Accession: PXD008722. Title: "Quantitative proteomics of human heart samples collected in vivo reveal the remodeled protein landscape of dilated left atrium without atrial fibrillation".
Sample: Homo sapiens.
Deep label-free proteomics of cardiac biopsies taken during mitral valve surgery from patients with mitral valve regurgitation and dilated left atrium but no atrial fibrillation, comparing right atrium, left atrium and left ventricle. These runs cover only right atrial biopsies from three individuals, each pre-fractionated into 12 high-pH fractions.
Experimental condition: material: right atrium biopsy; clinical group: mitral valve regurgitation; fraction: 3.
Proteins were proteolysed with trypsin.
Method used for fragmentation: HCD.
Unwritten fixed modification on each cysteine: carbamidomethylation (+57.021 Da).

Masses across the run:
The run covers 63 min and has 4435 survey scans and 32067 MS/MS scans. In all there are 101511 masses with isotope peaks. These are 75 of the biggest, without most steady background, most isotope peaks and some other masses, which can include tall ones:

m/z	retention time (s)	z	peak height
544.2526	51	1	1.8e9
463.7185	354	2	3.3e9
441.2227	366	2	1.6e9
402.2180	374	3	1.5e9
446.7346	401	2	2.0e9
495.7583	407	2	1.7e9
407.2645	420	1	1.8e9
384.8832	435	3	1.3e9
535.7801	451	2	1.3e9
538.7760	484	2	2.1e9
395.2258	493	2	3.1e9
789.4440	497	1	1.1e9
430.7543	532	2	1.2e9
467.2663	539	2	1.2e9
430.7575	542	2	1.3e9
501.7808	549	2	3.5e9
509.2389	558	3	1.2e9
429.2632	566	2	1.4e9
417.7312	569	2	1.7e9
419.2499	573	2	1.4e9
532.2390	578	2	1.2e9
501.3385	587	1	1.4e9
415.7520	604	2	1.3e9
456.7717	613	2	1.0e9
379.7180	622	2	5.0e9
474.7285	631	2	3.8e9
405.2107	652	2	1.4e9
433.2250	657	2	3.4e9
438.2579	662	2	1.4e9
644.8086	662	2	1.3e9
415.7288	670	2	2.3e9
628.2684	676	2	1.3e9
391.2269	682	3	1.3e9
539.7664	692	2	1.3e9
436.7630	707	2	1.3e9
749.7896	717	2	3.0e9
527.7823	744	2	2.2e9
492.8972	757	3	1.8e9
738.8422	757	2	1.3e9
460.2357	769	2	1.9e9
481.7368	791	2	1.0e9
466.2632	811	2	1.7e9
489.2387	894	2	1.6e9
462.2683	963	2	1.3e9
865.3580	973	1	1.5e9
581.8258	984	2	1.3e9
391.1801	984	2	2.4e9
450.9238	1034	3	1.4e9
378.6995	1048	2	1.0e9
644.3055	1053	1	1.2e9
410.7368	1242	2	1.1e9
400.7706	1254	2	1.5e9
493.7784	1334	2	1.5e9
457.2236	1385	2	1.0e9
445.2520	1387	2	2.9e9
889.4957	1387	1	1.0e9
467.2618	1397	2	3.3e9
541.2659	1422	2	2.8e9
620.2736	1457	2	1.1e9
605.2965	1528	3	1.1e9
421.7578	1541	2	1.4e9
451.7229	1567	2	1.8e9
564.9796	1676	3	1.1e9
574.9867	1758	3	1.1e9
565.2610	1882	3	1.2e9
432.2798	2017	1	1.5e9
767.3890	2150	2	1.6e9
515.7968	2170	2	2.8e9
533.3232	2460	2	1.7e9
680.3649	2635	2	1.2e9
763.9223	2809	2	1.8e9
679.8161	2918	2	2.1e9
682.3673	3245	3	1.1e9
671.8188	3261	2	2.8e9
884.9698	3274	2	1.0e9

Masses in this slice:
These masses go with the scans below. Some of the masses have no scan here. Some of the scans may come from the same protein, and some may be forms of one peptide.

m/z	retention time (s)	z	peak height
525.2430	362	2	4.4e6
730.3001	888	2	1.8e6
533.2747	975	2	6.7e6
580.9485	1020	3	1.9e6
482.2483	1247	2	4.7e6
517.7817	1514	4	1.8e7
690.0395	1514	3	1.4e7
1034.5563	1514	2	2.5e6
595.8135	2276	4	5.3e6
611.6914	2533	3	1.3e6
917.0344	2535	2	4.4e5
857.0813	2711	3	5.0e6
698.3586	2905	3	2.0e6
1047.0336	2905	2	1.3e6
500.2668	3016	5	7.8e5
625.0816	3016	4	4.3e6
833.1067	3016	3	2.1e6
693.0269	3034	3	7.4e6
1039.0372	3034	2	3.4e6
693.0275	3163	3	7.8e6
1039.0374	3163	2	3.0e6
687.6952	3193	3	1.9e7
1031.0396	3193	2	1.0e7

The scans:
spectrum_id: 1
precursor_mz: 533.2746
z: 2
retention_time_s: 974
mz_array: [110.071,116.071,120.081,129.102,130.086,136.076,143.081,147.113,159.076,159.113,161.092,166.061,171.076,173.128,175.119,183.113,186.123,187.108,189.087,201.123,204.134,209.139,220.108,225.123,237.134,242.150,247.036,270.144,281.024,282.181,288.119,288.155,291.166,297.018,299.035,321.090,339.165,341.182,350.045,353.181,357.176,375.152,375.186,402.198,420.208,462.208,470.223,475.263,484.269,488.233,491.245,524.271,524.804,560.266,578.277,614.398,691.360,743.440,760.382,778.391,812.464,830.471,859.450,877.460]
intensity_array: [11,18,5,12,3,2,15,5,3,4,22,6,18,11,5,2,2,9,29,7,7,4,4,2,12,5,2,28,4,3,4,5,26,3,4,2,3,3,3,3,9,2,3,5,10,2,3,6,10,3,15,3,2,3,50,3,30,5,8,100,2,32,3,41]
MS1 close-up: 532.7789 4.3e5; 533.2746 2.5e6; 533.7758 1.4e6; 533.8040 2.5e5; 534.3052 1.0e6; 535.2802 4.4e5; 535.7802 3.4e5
What each peak is: y1-H2O at 129.102 | y1-NH3 at 130.086 | y1 at 147.113 | int SA at 159.076 | a2 at 161.092 | b2-H2O at 171.076 | int TV-CO at 173.128 | int TV-H2O at 183.113 | y2-H2O at 186.123 | y2-NH3 at 187.108 | b2 at 189.087 | int TV at 201.123 | y2 at 204.134 | b3-H2O at 270.144 | int SAE at 288.119 | b3 at 288.155 | y3 at 291.166 | b4-H2O at 357.176 | int SAES at 375.152 | b4 at 375.186 | y4-H2O at 402.198 | y4 at 420.208 | y5 at 491.245 | prec-H2O²⁺ at 524.271 | y6-H2O at 560.266 | y6 at 578.277 | y7 at 691.360 | y8-H2O at 760.382 | y8 at 778.391 | y9-H2O at 859.450 | y9 at 877.460
Candidate: STVSLSAESGK, probability 99%

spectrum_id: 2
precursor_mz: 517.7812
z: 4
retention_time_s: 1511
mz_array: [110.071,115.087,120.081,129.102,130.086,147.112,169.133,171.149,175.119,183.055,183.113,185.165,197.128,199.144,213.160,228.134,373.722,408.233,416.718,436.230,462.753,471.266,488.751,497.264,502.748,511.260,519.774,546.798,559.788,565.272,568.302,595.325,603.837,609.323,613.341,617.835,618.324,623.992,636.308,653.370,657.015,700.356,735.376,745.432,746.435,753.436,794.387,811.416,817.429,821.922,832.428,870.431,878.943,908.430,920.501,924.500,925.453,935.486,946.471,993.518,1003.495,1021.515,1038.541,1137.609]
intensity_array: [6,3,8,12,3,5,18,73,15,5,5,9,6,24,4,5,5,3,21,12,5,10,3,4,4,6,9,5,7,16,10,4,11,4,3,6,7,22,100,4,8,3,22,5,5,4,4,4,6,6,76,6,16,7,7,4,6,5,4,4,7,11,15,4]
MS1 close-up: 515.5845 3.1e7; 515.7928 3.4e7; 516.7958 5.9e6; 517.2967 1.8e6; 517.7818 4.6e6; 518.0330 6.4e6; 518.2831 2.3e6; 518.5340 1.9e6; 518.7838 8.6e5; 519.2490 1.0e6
What each peak is: Imm-F at 120.081 | int PV-CO at 169.133 | a2 at 171.149 | y1 at 175.119 | int VL-CO at 185.165 | int PV at 197.128 | b2 at 199.144 | int VL at 213.160 | int LN at 228.134 | y7²⁺ at 416.718 | y3 at 436.230 | int LNSR at 471.266 | y4 at 565.272 | y17³⁺ at 623.992 | y5 at 636.308 | y18³⁺ at 657.015 | y13²⁺ at 700.356 | y6 at 735.376 | y15²⁺ at 821.922 | y7 at 832.428 | y16-NH3²⁺ at 870.431 | y16²⁺ at 878.943 | y17²⁺ at 935.486 | y8 at 946.471 | y9 at 1003.495
Candidate: VVLNSRPGKNGNPVAENFR, probability 99%

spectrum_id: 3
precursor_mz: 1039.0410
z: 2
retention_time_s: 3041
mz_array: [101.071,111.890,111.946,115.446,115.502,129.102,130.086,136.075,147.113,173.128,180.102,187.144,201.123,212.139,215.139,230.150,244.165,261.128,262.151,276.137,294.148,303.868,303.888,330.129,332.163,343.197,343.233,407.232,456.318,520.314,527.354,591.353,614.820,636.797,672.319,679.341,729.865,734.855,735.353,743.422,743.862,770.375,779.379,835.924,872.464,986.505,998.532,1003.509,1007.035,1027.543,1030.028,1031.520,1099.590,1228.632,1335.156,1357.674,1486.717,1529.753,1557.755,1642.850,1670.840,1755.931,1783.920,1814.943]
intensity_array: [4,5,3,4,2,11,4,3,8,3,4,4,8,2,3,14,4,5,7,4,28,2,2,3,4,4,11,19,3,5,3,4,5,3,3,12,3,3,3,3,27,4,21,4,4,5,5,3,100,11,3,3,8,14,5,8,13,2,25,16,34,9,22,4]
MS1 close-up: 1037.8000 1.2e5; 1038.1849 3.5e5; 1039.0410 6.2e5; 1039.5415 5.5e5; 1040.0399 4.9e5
What each peak is: Imm-Q at 101.071 | y1-H2O at 129.102 | y1-NH3 at 130.086 | y1 at 147.113 | a2 at 187.144 | b2 at 215.139 | y2-CH4SO at 230.150 | int IM[Oxidation] at 261.128 | y2-H2O at 276.137 | y2 at 294.148 | int EEA at 330.129 | b3 at 343.197 | y3-CH4SO at 343.233 | y3 at 407.232 | y4-CH4SO at 456.318 | y4 at 520.314 | y5-CH4SO at 527.354 | y5 at 591.353 | b10²⁺ at 614.820 | b11²⁺ at 679.341 | b12-H2O²⁺ at 734.855 | b12-NH3²⁺ at 735.353 | b6 at 743.422 | b12²⁺ at 743.862 | b13-H2O²⁺ at 770.375 | b13²⁺ at 779.379 | b14²⁺ at 835.924 | b7 at 872.464 | b8 at 986.505 | prec-CH4SO²⁺ at 1007.035 | prec-H2O²⁺ at 1030.028 | b9 at 1099.590 | b10 at 1228.632 | b11 at 1357.674 | b12 at 1486.717 | a13 at 1529.753 | b13 at 1557.755 | a14 at 1642.850 | b14 at 1670.840 | a15 at 1755.931 | b15 at 1783.920
Candidate: TLQMLRENLEEEAIIM[Oxidation]K, probability 99%

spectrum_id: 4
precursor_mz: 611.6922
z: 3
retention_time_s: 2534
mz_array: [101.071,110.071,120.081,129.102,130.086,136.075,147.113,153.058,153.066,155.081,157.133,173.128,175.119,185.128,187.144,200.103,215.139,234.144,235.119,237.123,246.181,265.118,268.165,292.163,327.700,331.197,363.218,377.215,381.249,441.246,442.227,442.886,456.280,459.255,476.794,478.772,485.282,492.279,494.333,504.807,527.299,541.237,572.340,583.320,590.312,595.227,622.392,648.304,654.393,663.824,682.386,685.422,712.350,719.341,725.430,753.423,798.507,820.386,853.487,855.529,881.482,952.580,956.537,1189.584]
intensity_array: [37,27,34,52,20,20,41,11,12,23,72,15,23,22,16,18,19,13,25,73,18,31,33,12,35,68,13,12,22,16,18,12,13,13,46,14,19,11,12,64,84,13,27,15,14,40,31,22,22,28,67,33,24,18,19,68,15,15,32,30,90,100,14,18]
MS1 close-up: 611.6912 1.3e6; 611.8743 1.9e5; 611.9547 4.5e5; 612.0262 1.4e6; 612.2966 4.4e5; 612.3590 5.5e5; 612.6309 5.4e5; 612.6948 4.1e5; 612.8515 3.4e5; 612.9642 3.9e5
What each peak is: Imm-Q at 101.071 | y1-H2O at 129.102 | y1-NH3 at 130.086 | y1 at 147.113 | a2 at 173.128 | y2 at 234.144 | int PVA at 268.165 | b5²⁺ at 292.163 | y3 at 331.197 | b7²⁺ at 377.215 | int PGLL at 381.249 | b8²⁺ at 441.246 | y4-NH3 at 442.227 | y4 at 459.255 | y9²⁺ at 476.794 | int PGLLL at 494.333 | y5 at 572.340 | b5 at 583.320 | int PGLLLQ at 622.392 | a6 at 654.393 | b6 at 682.386 | y6 at 685.422 | a7 at 725.430 | b7 at 753.423 | y7 at 798.507 | a8 at 853.487 | y8 at 855.529 | b8 at 881.482 | y9 at 952.580
Candidate: SLREPVAQPGLLLQPSK, probability 99%

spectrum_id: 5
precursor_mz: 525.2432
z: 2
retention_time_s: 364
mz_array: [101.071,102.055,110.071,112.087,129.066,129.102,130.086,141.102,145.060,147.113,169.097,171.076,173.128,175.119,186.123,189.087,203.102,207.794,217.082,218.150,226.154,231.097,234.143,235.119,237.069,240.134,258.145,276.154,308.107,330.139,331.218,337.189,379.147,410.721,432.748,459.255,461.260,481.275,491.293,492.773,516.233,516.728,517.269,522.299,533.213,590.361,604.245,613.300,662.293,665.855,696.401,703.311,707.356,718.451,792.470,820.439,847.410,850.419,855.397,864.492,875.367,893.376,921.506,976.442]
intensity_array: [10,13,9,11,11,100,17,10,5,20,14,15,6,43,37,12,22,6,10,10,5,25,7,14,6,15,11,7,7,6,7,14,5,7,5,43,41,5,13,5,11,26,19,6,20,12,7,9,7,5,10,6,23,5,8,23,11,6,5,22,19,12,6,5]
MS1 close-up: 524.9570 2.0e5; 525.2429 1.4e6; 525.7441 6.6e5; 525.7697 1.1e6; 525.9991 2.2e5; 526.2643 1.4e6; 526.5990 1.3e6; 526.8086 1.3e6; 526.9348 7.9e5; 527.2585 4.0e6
What each peak is: Imm-R-NH3 at 112.087 | y1 at 175.119 | y3-NH3 at 330.139 | prec-H2O²⁺ at 516.233 | prec-NH3²⁺ at 516.728 | y5 at 517.269 | b4 at 533.213 | b5 at 604.245 | b6 at 703.311 | b8 at 875.367 | y8 at 893.376
Candidate: RCTDAVGDR, probability 98%

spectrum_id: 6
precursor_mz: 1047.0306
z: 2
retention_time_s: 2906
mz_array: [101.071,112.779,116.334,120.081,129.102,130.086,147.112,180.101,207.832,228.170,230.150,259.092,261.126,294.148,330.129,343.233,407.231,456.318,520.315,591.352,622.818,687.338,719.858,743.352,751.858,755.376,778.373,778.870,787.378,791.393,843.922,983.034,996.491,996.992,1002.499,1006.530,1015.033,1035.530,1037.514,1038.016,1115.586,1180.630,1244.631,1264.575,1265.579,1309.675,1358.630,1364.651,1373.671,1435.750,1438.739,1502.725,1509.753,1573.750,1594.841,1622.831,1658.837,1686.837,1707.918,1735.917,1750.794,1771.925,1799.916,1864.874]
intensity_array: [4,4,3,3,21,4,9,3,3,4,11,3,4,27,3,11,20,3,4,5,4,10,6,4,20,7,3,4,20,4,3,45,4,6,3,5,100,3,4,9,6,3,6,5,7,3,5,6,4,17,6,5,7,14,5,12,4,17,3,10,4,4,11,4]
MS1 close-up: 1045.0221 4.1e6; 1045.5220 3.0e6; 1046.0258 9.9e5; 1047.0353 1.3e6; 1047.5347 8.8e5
Relative to scan 3, the neutral mass is about 15.98 Da heavier. Shared peaks include scan 3's y1, y2, y3, y4 and y5. Moved by the same mass, divided by the ion's charge: that scan's b8 to 1002.499, b9 to 1115.586, b10 to 1244.631, b10²⁺ to 622.818, b11 to 1373.671.
What each peak is: Imm-Q at 101.071 | y1-H2O at 129.102 | y1-NH3 at 130.086 | y1 at 147.112 | y2-CH4SO at 230.150 | y2 at 294.148 | int EEA at 330.129 | y3-CH4SO at 343.233 | y3 at 407.231 | y4-CH4SO at 456.318 | y4 at 520.315 | y5 at 591.352 | b10²⁺ at 622.818 | b11²⁺ at 687.338 | b12-NH3²⁺ at 743.352 | b12²⁺ at 751.858 | b13-H2O²⁺ at 778.373 | b13-NH3²⁺ at 778.870 | b13²⁺ at 787.378 | b14²⁺ at 843.922 | b8 at 1002.499 | prec-CH4SO²⁺ at 1015.033 | b9 at 1115.586 | b10-CH4SO at 1180.630 | b10 at 1244.631 | b11-CH4SO at 1309.675 | b11 at 1373.671 | b12 at 1502.725 | b13-CH4SO at 1509.753 | b13 at 1573.750 | b14-CH4SO at 1622.831 | a14 at 1658.837 | b14 at 1686.837 | b15-CH4SO at 1735.917 | a15 at 1771.925 | b15 at 1799.916
Candidate: TLQM[Oxidation]LRENLEEEAIIM[Oxidation]K, probability 99%

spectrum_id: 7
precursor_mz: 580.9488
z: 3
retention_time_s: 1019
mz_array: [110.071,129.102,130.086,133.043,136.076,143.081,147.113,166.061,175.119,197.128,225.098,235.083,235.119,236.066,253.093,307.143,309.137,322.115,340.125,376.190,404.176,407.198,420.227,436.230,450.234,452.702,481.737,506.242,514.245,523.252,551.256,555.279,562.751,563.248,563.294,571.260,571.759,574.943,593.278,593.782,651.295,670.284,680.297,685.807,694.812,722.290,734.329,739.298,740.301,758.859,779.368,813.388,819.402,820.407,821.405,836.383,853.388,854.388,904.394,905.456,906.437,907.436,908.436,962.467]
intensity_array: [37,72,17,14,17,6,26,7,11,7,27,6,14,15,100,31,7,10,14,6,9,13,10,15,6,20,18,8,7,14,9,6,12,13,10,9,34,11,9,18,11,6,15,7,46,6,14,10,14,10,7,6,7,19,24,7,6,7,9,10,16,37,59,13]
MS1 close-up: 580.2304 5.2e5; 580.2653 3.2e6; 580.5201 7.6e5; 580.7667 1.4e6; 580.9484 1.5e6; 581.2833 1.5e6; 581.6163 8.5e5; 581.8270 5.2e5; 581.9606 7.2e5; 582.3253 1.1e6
What each peak is: Imm-H at 110.071 | y1 at 175.119 | a2 at 197.128 | y4 at 436.230 | y9²⁺ at 481.737 | y14³⁺ at 506.242 | y5 at 551.256 | b5 at 555.279 | prec-H2O³⁺ at 574.943 | y11²⁺ at 593.782 | y12²⁺ at 651.295 | y6 at 680.297 | y13-H2O²⁺ at 685.807 | y13²⁺ at 694.812 | y14²⁺ at 758.859 | b7 at 779.368 | b8 at 836.383 | y9 at 962.467
Candidate: [Gln->pyro-Glu]-QLKSDSHGPKEDGGFR, probability 99%
Another precursor seems to contribute: DHSGGIGDICK, charge 2, m/z 579.76; its peaks: y1 at 147.113 | b2 at 253.093 | y2 at 307.143 | b3 at 340.125 | y3 at 420.227 | b8 at 739.298 | y8 at 819.402 | y9 at 906.437

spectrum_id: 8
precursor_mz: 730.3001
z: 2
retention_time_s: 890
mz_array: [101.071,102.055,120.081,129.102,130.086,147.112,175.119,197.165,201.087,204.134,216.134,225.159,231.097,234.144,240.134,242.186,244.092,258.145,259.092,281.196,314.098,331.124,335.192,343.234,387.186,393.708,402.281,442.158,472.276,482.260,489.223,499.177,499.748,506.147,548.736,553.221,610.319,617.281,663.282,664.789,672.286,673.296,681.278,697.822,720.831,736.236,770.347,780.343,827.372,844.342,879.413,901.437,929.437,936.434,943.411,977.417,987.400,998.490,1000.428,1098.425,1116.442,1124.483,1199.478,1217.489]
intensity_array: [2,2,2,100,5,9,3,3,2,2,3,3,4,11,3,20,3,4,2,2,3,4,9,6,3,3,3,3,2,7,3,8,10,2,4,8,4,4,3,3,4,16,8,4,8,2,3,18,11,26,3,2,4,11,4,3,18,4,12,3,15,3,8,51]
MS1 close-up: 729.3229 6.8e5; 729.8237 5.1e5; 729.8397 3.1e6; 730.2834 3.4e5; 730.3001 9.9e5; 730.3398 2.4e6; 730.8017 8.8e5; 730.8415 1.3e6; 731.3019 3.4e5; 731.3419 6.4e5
What each peak is: Imm-Q at 101.071 | a1 at 102.055 | y1 at 175.119 | b3-H2O at 314.098 | b4-H2O at 442.158 | y4-CH4SO at 489.223 | b5-H2O at 499.177 | y4 at 553.221 | y5-CH4SO at 617.281 | y5 at 681.278 | y6-CH4SO at 780.343 | y6 at 844.342 | y7-CH4SO at 879.413 | y8-CH4SO at 936.434 | y7 at 943.411 | y8 at 1000.428
Candidate: ESDQGVYQCM[Oxidation]AR, probability 99%
Another precursor seems to contribute: LKTECGCQFTSK, charge 2, m/z 729.84; its peaks: y1 at 147.112 | y2 at 234.144 | b2 at 242.186 | y3 at 335.192 | b3 at 343.234 | b4 at 472.276 | y4 at 482.260 | y5 at 610.319 | y6 at 770.347 | y7 at 827.372 | b8 at 977.417 | y8 at 987.400 | y9 at 1116.442 | b9 at 1124.483 | y10 at 1217.489

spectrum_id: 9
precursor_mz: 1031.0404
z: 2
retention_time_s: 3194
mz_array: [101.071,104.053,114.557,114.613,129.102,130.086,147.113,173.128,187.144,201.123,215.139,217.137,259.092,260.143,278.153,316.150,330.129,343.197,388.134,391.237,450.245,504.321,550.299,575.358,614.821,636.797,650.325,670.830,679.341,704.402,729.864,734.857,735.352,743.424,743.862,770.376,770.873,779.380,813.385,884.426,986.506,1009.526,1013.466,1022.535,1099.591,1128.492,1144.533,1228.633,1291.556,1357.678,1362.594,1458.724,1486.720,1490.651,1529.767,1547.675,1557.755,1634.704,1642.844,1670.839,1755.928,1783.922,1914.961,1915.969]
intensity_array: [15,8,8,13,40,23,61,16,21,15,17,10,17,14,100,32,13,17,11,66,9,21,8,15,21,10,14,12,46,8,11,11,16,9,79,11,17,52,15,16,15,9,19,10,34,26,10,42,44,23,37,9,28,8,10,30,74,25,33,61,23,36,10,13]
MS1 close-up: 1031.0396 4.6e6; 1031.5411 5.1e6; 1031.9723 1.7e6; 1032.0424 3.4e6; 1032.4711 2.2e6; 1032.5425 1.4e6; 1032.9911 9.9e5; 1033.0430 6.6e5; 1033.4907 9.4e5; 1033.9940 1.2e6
Compared with scan 3, this peptide measures about 16.00 Da lighter. Recurring here: that scan's b11²⁺, b12, b12²⁺, b13, b13²⁺, b14, b15 and y1. Moved by the same mass: that scan's y2 to 278.153, y3 to 391.237, y4 to 504.321, y5 to 575.358.
What each peak is: Imm-Q at 101.071 | Imm-M at 104.053 | y1-H2O at 129.102 | y1-NH3 at 130.086 | y1 at 147.113 | a2 at 187.144 | b2 at 215.139 | int EE at 259.092 | y2-H2O at 260.143 | y2 at 278.153 | int EEA at 330.129 | b3 at 343.197 | int EEE at 388.134 | y3 at 391.237 | y4 at 504.321 | b9²⁺ at 550.299 | y5 at 575.358 | b10²⁺ at 614.821 | b11-NH3²⁺ at 670.830 | b11²⁺ at 679.341 | y6 at 704.402 | b12-H2O²⁺ at 734.857 | b12-NH3²⁺ at 735.352 | b6 at 743.424 | b12²⁺ at 743.862 | b13-H2O²⁺ at 770.376 | b13-NH3²⁺ at 770.873 | b13²⁺ at 779.380 | b8 at 986.506 | b9 at 1099.591 | b10 at 1228.633 | b11 at 1357.678 | a12 at 1458.724 | b12 at 1486.720 | a13 at 1529.767 | b13 at 1557.755 | a14 at 1642.844 | b14 at 1670.839 | a15 at 1755.928 | b15 at 1783.922 | b16 at 1914.961 | b16 M+1 at 1915.969
Candidate: TLQMLRENLEEEAIIMK, probability 99%
Another precursor seems to contribute: TVDLSGQAYDEAYAEFQR, charge 2, m/z 1031.97; its peaks: b2 at 201.123 | b3 at 316.150 | y3 at 450.245 | y5 at 650.325 | y6 at 813.385 | y7 at 884.426 | y8 at 1013.466 | y9 at 1128.492 | y10 at 1291.556 | y11 at 1362.594 | y12 at 1490.651 | y13 at 1547.675 | y14 at 1634.704

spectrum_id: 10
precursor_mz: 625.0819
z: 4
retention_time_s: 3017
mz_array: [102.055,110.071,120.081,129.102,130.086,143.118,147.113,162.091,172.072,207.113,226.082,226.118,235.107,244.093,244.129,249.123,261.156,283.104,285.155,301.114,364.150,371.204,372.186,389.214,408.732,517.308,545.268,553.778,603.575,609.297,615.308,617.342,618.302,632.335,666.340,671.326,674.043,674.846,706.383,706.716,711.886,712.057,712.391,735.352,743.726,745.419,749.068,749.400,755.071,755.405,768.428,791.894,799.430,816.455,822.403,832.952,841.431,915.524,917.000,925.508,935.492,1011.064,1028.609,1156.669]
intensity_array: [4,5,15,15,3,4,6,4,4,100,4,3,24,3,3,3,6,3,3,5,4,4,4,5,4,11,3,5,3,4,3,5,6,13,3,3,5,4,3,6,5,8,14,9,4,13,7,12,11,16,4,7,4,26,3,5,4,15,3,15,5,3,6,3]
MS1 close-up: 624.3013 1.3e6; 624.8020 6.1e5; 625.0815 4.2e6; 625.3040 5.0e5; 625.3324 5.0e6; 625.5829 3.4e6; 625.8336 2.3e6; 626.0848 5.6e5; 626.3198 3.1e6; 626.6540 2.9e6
What each peak is: Imm-E at 102.055 | Imm-H at 110.071 | Imm-F at 120.081 | y1-H2O at 129.102 | y1-NH3 at 130.086 | y1 at 147.113 | int NG at 172.072 | a2 at 207.113 | int EN-H2O at 226.082 | b2 at 235.107 | int EN at 244.093 | y2-NH3 at 244.129 | y2 at 261.156 | int ENG-H2O at 283.104 | int NGI at 285.155 | int ENG at 301.114 | b3 at 364.150 | y3-H2O at 371.204 | y3-NH3 at 372.186 | y3 at 389.214 | y7²⁺ at 408.732 | y4 at 517.308 | y5-NH3 at 615.308 | y16³⁺ at 617.342 | y5 at 632.335 | b12²⁺ at 671.326 | y18³⁺ at 674.043 | y12²⁺ at 711.886 | y19³⁺ at 712.057 | y19³⁺ M+1 at 712.391 | b13²⁺ at 735.352 | y6 at 745.419 | y20³⁺ at 755.071 | y20³⁺ M+1 at 755.405 | y13²⁺ at 768.428 | b14²⁺ at 791.894 | y7-NH3 at 799.430 | y7 at 816.455 | y14²⁺ at 832.952 | b15²⁺ at 841.431 | y8 at 915.524 | y16-NH3²⁺ at 917.000 | y16²⁺ at 925.508 | y9 at 1028.609 | y10 at 1156.669
Candidate: SFENGIGKELHEQLVALDKQNK, probability 99%

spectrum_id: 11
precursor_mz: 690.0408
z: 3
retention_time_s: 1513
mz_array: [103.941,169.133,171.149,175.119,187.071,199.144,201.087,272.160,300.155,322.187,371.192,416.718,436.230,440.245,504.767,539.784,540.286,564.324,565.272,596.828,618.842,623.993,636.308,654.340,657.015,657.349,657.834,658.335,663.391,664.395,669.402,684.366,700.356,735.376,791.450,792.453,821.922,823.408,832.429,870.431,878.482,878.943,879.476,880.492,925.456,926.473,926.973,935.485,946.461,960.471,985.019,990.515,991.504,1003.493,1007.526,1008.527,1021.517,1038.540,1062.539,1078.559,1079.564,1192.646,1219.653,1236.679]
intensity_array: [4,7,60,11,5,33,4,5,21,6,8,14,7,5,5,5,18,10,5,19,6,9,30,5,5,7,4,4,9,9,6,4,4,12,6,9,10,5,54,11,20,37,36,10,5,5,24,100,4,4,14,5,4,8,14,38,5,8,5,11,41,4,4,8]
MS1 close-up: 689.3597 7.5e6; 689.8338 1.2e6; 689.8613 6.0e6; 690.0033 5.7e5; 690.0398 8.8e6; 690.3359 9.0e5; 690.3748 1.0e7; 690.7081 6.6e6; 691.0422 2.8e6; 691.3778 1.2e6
Same neutral mass as scan 2, in a different charge state and at about the same time. The peaks in common include scan 2's y7²⁺, y9, y13²⁺, y15²⁺, y16²⁺, y17²⁺, y17³⁺ and y18³⁺.
What each peak is: a2 at 171.149 | y1 at 175.119 | b2 at 199.144 | int AE at 201.087 | int VAE at 300.155 | y2 at 322.187 | y7²⁺ at 416.718 | y3 at 436.230 | y4 at 565.272 | b12²⁺ at 618.842 | y17³⁺ at 623.993 | y5 at 636.308 | y18³⁺ at 657.015 | y18³⁺ M+1 at 657.349 | b6 at 669.402 | prec-NH3³⁺ at 684.366 | y13²⁺ at 700.356 | y6 at 735.376 | y15²⁺ at 821.922 | y7 at 832.429 | y16-NH3²⁺ at 870.431 | y16²⁺ at 878.943 | y17-H2O²⁺ at 926.473 | y17-NH3²⁺ at 926.973 | y17²⁺ at 935.485 | y18²⁺ at 985.019 | y9 at 1003.493 | b12-NH3 at 1219.653 | b12 at 1236.679
Candidate: VVLNSRPGKNGNPVAENFR, probability 99%

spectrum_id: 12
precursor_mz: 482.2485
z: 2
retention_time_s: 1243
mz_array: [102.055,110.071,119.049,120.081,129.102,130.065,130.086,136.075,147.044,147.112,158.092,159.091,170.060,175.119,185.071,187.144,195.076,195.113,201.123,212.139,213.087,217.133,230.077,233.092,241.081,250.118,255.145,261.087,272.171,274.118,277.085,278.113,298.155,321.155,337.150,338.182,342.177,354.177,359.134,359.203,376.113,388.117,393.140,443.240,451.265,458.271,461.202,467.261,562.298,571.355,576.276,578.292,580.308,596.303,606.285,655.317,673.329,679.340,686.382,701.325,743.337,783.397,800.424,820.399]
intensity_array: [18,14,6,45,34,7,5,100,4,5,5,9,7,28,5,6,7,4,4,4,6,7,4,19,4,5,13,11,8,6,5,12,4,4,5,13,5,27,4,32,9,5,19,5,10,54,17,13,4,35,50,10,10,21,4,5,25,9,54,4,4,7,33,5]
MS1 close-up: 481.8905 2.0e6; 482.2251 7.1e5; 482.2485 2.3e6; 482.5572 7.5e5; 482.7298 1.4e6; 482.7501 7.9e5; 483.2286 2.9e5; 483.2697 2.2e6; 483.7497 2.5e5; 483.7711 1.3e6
What each peak is: Imm-Y at 136.075 | y1-NH3 at 158.092 | y1 at 175.119 | int ND at 230.077 | a2 at 250.118 | y2-NH3 at 255.145 | b2-NH3 at 261.087 | y2 at 272.171 | b2 at 278.113 | y3-NH3 at 342.177 | y3 at 359.203 | b3-NH3 at 376.113 | b3 at 393.140 | y4 at 458.271 | y5 at 571.355 | y6 at 686.382 | y7-NH3 at 783.397 | y7 at 800.424
Candidate: YNDLVSPR, probability 99%

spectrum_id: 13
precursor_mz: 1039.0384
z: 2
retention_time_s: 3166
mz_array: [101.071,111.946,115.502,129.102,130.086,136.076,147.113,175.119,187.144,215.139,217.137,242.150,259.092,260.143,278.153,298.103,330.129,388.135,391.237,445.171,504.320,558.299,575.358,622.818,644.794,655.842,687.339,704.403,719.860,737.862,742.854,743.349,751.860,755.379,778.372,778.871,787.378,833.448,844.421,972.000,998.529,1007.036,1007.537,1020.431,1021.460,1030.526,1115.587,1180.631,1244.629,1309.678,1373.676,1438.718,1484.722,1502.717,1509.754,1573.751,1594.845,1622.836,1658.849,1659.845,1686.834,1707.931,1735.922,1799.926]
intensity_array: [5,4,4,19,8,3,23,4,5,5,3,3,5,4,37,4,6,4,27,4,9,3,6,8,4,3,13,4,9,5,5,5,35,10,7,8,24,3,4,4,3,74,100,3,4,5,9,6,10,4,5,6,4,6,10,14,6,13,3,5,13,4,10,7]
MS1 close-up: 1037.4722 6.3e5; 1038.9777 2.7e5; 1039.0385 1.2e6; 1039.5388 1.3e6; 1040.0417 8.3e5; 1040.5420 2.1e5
Against scan 6, this peptide measures about 15.98 Da lighter. Recurring here: scan 6's b11²⁺, b12, b12²⁺, b13, b13²⁺, b14, b15 and y1. Shifted by that mass: scan 6's y3 to 391.237, y4 to 504.320, y5 to 575.358.
What each peak is: Imm-Q at 101.071 | y1-H2O at 129.102 | y1-NH3 at 130.086 | y1 at 147.113 | a2 at 187.144 | b2 at 215.139 | int LQ at 242.150 | int EE at 259.092 | y2-H2O at 260.143 | y2 at 278.153 | int EEA at 330.129 | int EEE at 388.135 | y3 at 391.237 | y4 at 504.320 | b9²⁺ at 558.299 | y5 at 575.358 | b10²⁺ at 622.818 | b11²⁺ at 687.339 | y6 at 704.403 | b12-H2O²⁺ at 742.854 | b12-NH3²⁺ at 743.349 | b12²⁺ at 751.860 | b13-H2O²⁺ at 778.372 | b13-NH3²⁺ at 778.871 | b13²⁺ at 787.378 | y7 at 833.448 | prec-CH4SO²⁺ at 1007.036 | prec-CH4SO²⁺ M+1 at 1007.537 | prec-NH3²⁺ at 1030.526 | b9 at 1115.587 | b10-CH4SO at 1180.631 | b10 at 1244.629 | b11-CH4SO at 1309.678 | b11 at 1373.676 | b12-CH4SO at 1438.718 | b12 at 1502.717 | b13-CH4SO at 1509.754 | b13 at 1573.751 | b14-CH4SO at 1622.836 | a14 at 1658.849 | a14 M+1 at 1659.845 | b14 at 1686.834 | b15-CH4SO at 1735.922 | b15 at 1799.926
Candidate: TLQM[Oxidation]LRENLEEEAIIMK, probability 99%

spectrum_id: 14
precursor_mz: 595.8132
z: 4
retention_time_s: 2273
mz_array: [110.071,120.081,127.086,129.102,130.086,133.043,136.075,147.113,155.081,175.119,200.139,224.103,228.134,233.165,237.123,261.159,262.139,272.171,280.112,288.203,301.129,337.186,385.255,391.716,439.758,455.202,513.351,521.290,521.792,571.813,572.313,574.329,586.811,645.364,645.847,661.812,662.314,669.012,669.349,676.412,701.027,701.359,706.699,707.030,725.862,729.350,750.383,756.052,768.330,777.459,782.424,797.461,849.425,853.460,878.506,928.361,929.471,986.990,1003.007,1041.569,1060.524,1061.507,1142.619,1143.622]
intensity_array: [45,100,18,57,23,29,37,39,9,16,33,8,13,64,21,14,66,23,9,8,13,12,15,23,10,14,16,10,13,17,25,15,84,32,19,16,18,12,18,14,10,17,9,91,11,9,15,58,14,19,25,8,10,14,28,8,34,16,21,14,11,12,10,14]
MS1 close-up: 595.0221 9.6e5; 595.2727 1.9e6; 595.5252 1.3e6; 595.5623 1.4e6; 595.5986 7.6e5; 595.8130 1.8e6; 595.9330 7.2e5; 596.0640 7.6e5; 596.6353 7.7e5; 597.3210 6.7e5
What each peak is: Imm-F at 120.081 | y1-H2O at 129.102 | y1-NH3 at 130.086 | y1 at 147.113 | a2 at 233.165 | b2 at 261.159 | y2 at 262.139 | y11²⁺ at 661.812 | y11²⁺ M+1 at 662.314 | y17³⁺ at 669.012 | y17³⁺ M+1 at 669.349 | b18³⁺ at 706.699 | y18³⁺ at 707.030 | y12²⁺ at 725.862 | y19³⁺ at 756.052
Candidate: LFNSTRLPKPSRDELFTDDK isolated at M+1, probability 90%

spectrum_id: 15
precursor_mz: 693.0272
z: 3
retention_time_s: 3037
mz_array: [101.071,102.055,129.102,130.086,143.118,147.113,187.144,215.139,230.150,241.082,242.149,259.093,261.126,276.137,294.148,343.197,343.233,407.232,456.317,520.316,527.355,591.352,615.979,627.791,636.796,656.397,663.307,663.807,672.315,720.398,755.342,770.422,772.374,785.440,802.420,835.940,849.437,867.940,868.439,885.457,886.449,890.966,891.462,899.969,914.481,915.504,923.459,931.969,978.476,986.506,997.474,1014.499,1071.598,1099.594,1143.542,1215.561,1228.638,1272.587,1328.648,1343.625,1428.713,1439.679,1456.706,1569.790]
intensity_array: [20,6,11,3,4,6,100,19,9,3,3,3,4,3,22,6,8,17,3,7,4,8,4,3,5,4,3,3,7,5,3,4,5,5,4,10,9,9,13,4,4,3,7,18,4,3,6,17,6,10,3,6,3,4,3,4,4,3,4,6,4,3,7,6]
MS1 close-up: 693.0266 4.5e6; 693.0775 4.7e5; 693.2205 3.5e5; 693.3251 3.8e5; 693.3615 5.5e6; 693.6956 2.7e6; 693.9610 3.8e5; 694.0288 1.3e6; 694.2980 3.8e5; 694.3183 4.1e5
Same neutral mass as scan 3, at another charge and at about the same time. Shared peaks include that scan's b8, b9, b10, y1, y2, y3, y4 and y5.
What each peak is: Imm-Q at 101.071 | Imm-E at 102.055 | y1-H2O at 129.102 | y1-NH3 at 130.086 | y1 at 147.113 | a2 at 187.144 | b2 at 215.139 | y2-CH4SO at 230.150 | int EE-H2O at 241.082 | int LQ at 242.149 | int EE at 259.093 | int IM[Oxidation] at 261.126 | y2-H2O at 276.137 | y2 at 294.148 | b3 at 343.197 | y3-CH4SO at 343.233 | y3 at 407.232 | y4-CH4SO at 456.317 | y4 at 520.316 | y5-CH4SO at 527.355 | y5 at 591.352 | y6-CH4SO at 656.397 | y6 at 720.398 | y13-CH4SO²⁺ at 770.422 | y7-CH4SO at 785.440 | y13²⁺ at 802.420 | y14-CH4SO²⁺ at 835.940 | y7 at 849.437 | y14²⁺ at 867.940 | y14²⁺ M+1 at 868.439 | y15-CH4SO²⁺ at 899.969 | y8-CH4SO at 914.481 | y15-NH3²⁺ at 923.459 | y15²⁺ at 931.969 | y8 at 978.476 | b8 at 986.506 | a9 at 1071.598 | b9 at 1099.594 | b10 at 1228.638
Candidate: TLQMLRENLEEEAIIM[Oxidation]K, probability 99%

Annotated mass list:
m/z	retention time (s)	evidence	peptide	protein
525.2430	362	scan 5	RCTDAVGDR	C9
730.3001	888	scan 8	ESDQGVYQCM[Oxidation]AR	PXDNL
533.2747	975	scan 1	STVSLSAESGK	NDUFV3
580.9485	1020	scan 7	[Gln->pyro-Glu]-QLKSDSHGPKEDGGFR	CKAP4
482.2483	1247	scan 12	YNDLVSPR	PXDNL
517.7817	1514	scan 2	VVLNSRPGKNGNPVAENFR	PTGR2
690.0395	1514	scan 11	VVLNSRPGKNGNPVAENFR	PTGR2
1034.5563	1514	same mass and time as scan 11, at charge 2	VVLNSRPGKNGNPVAENFR	PTGR2
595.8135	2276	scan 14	LFNSTRLPKPSRDELFTDDK isolated at M+1	CPT2
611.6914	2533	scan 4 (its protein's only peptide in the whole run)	SLREPVAQPGLLLQPSK	TANC1 (rests on one peptide)
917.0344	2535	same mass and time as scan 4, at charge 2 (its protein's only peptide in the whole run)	SLREPVAQPGLLLQPSK	TANC1 (rests on one peptide)
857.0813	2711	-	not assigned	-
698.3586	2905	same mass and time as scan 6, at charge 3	TLQM[Oxidation]LRENLEEEAIIM[Oxidation]K	NDUFA13
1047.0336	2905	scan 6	TLQM[Oxidation]LRENLEEEAIIM[Oxidation]K	NDUFA13
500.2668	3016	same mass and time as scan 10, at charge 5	SFENGIGKELHEQLVALDKQNK	CPT2
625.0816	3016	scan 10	SFENGIGKELHEQLVALDKQNK	CPT2
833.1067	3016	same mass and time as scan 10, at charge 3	SFENGIGKELHEQLVALDKQNK	CPT2
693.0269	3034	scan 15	TLQMLRENLEEEAIIM[Oxidation]K	NDUFA13
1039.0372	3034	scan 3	TLQMLRENLEEEAIIM[Oxidation]K	NDUFA13
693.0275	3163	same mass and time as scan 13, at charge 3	TLQM[Oxidation]LRENLEEEAIIMK	NDUFA13
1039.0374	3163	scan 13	TLQM[Oxidation]LRENLEEEAIIMK	NDUFA13
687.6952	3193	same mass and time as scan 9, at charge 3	TLQMLRENLEEEAIIMK	NDUFA13
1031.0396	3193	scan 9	TLQMLRENLEEEAIIMK	NDUFA13

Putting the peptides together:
- Scans 8 and 12: 2 peptides of Probable oxidoreductase PXDNL (PXDNL, A1KZ92). These scans cover residues 297-308 and 691-698 of its 1463 residues.
- Scans 10 and 14: 2 peptides of Carnitine O-palmitoyltransferase 2, mitochondrial (CPT2, P23786). These scans cover residues 86-107 and 220-239 of its 658 residues.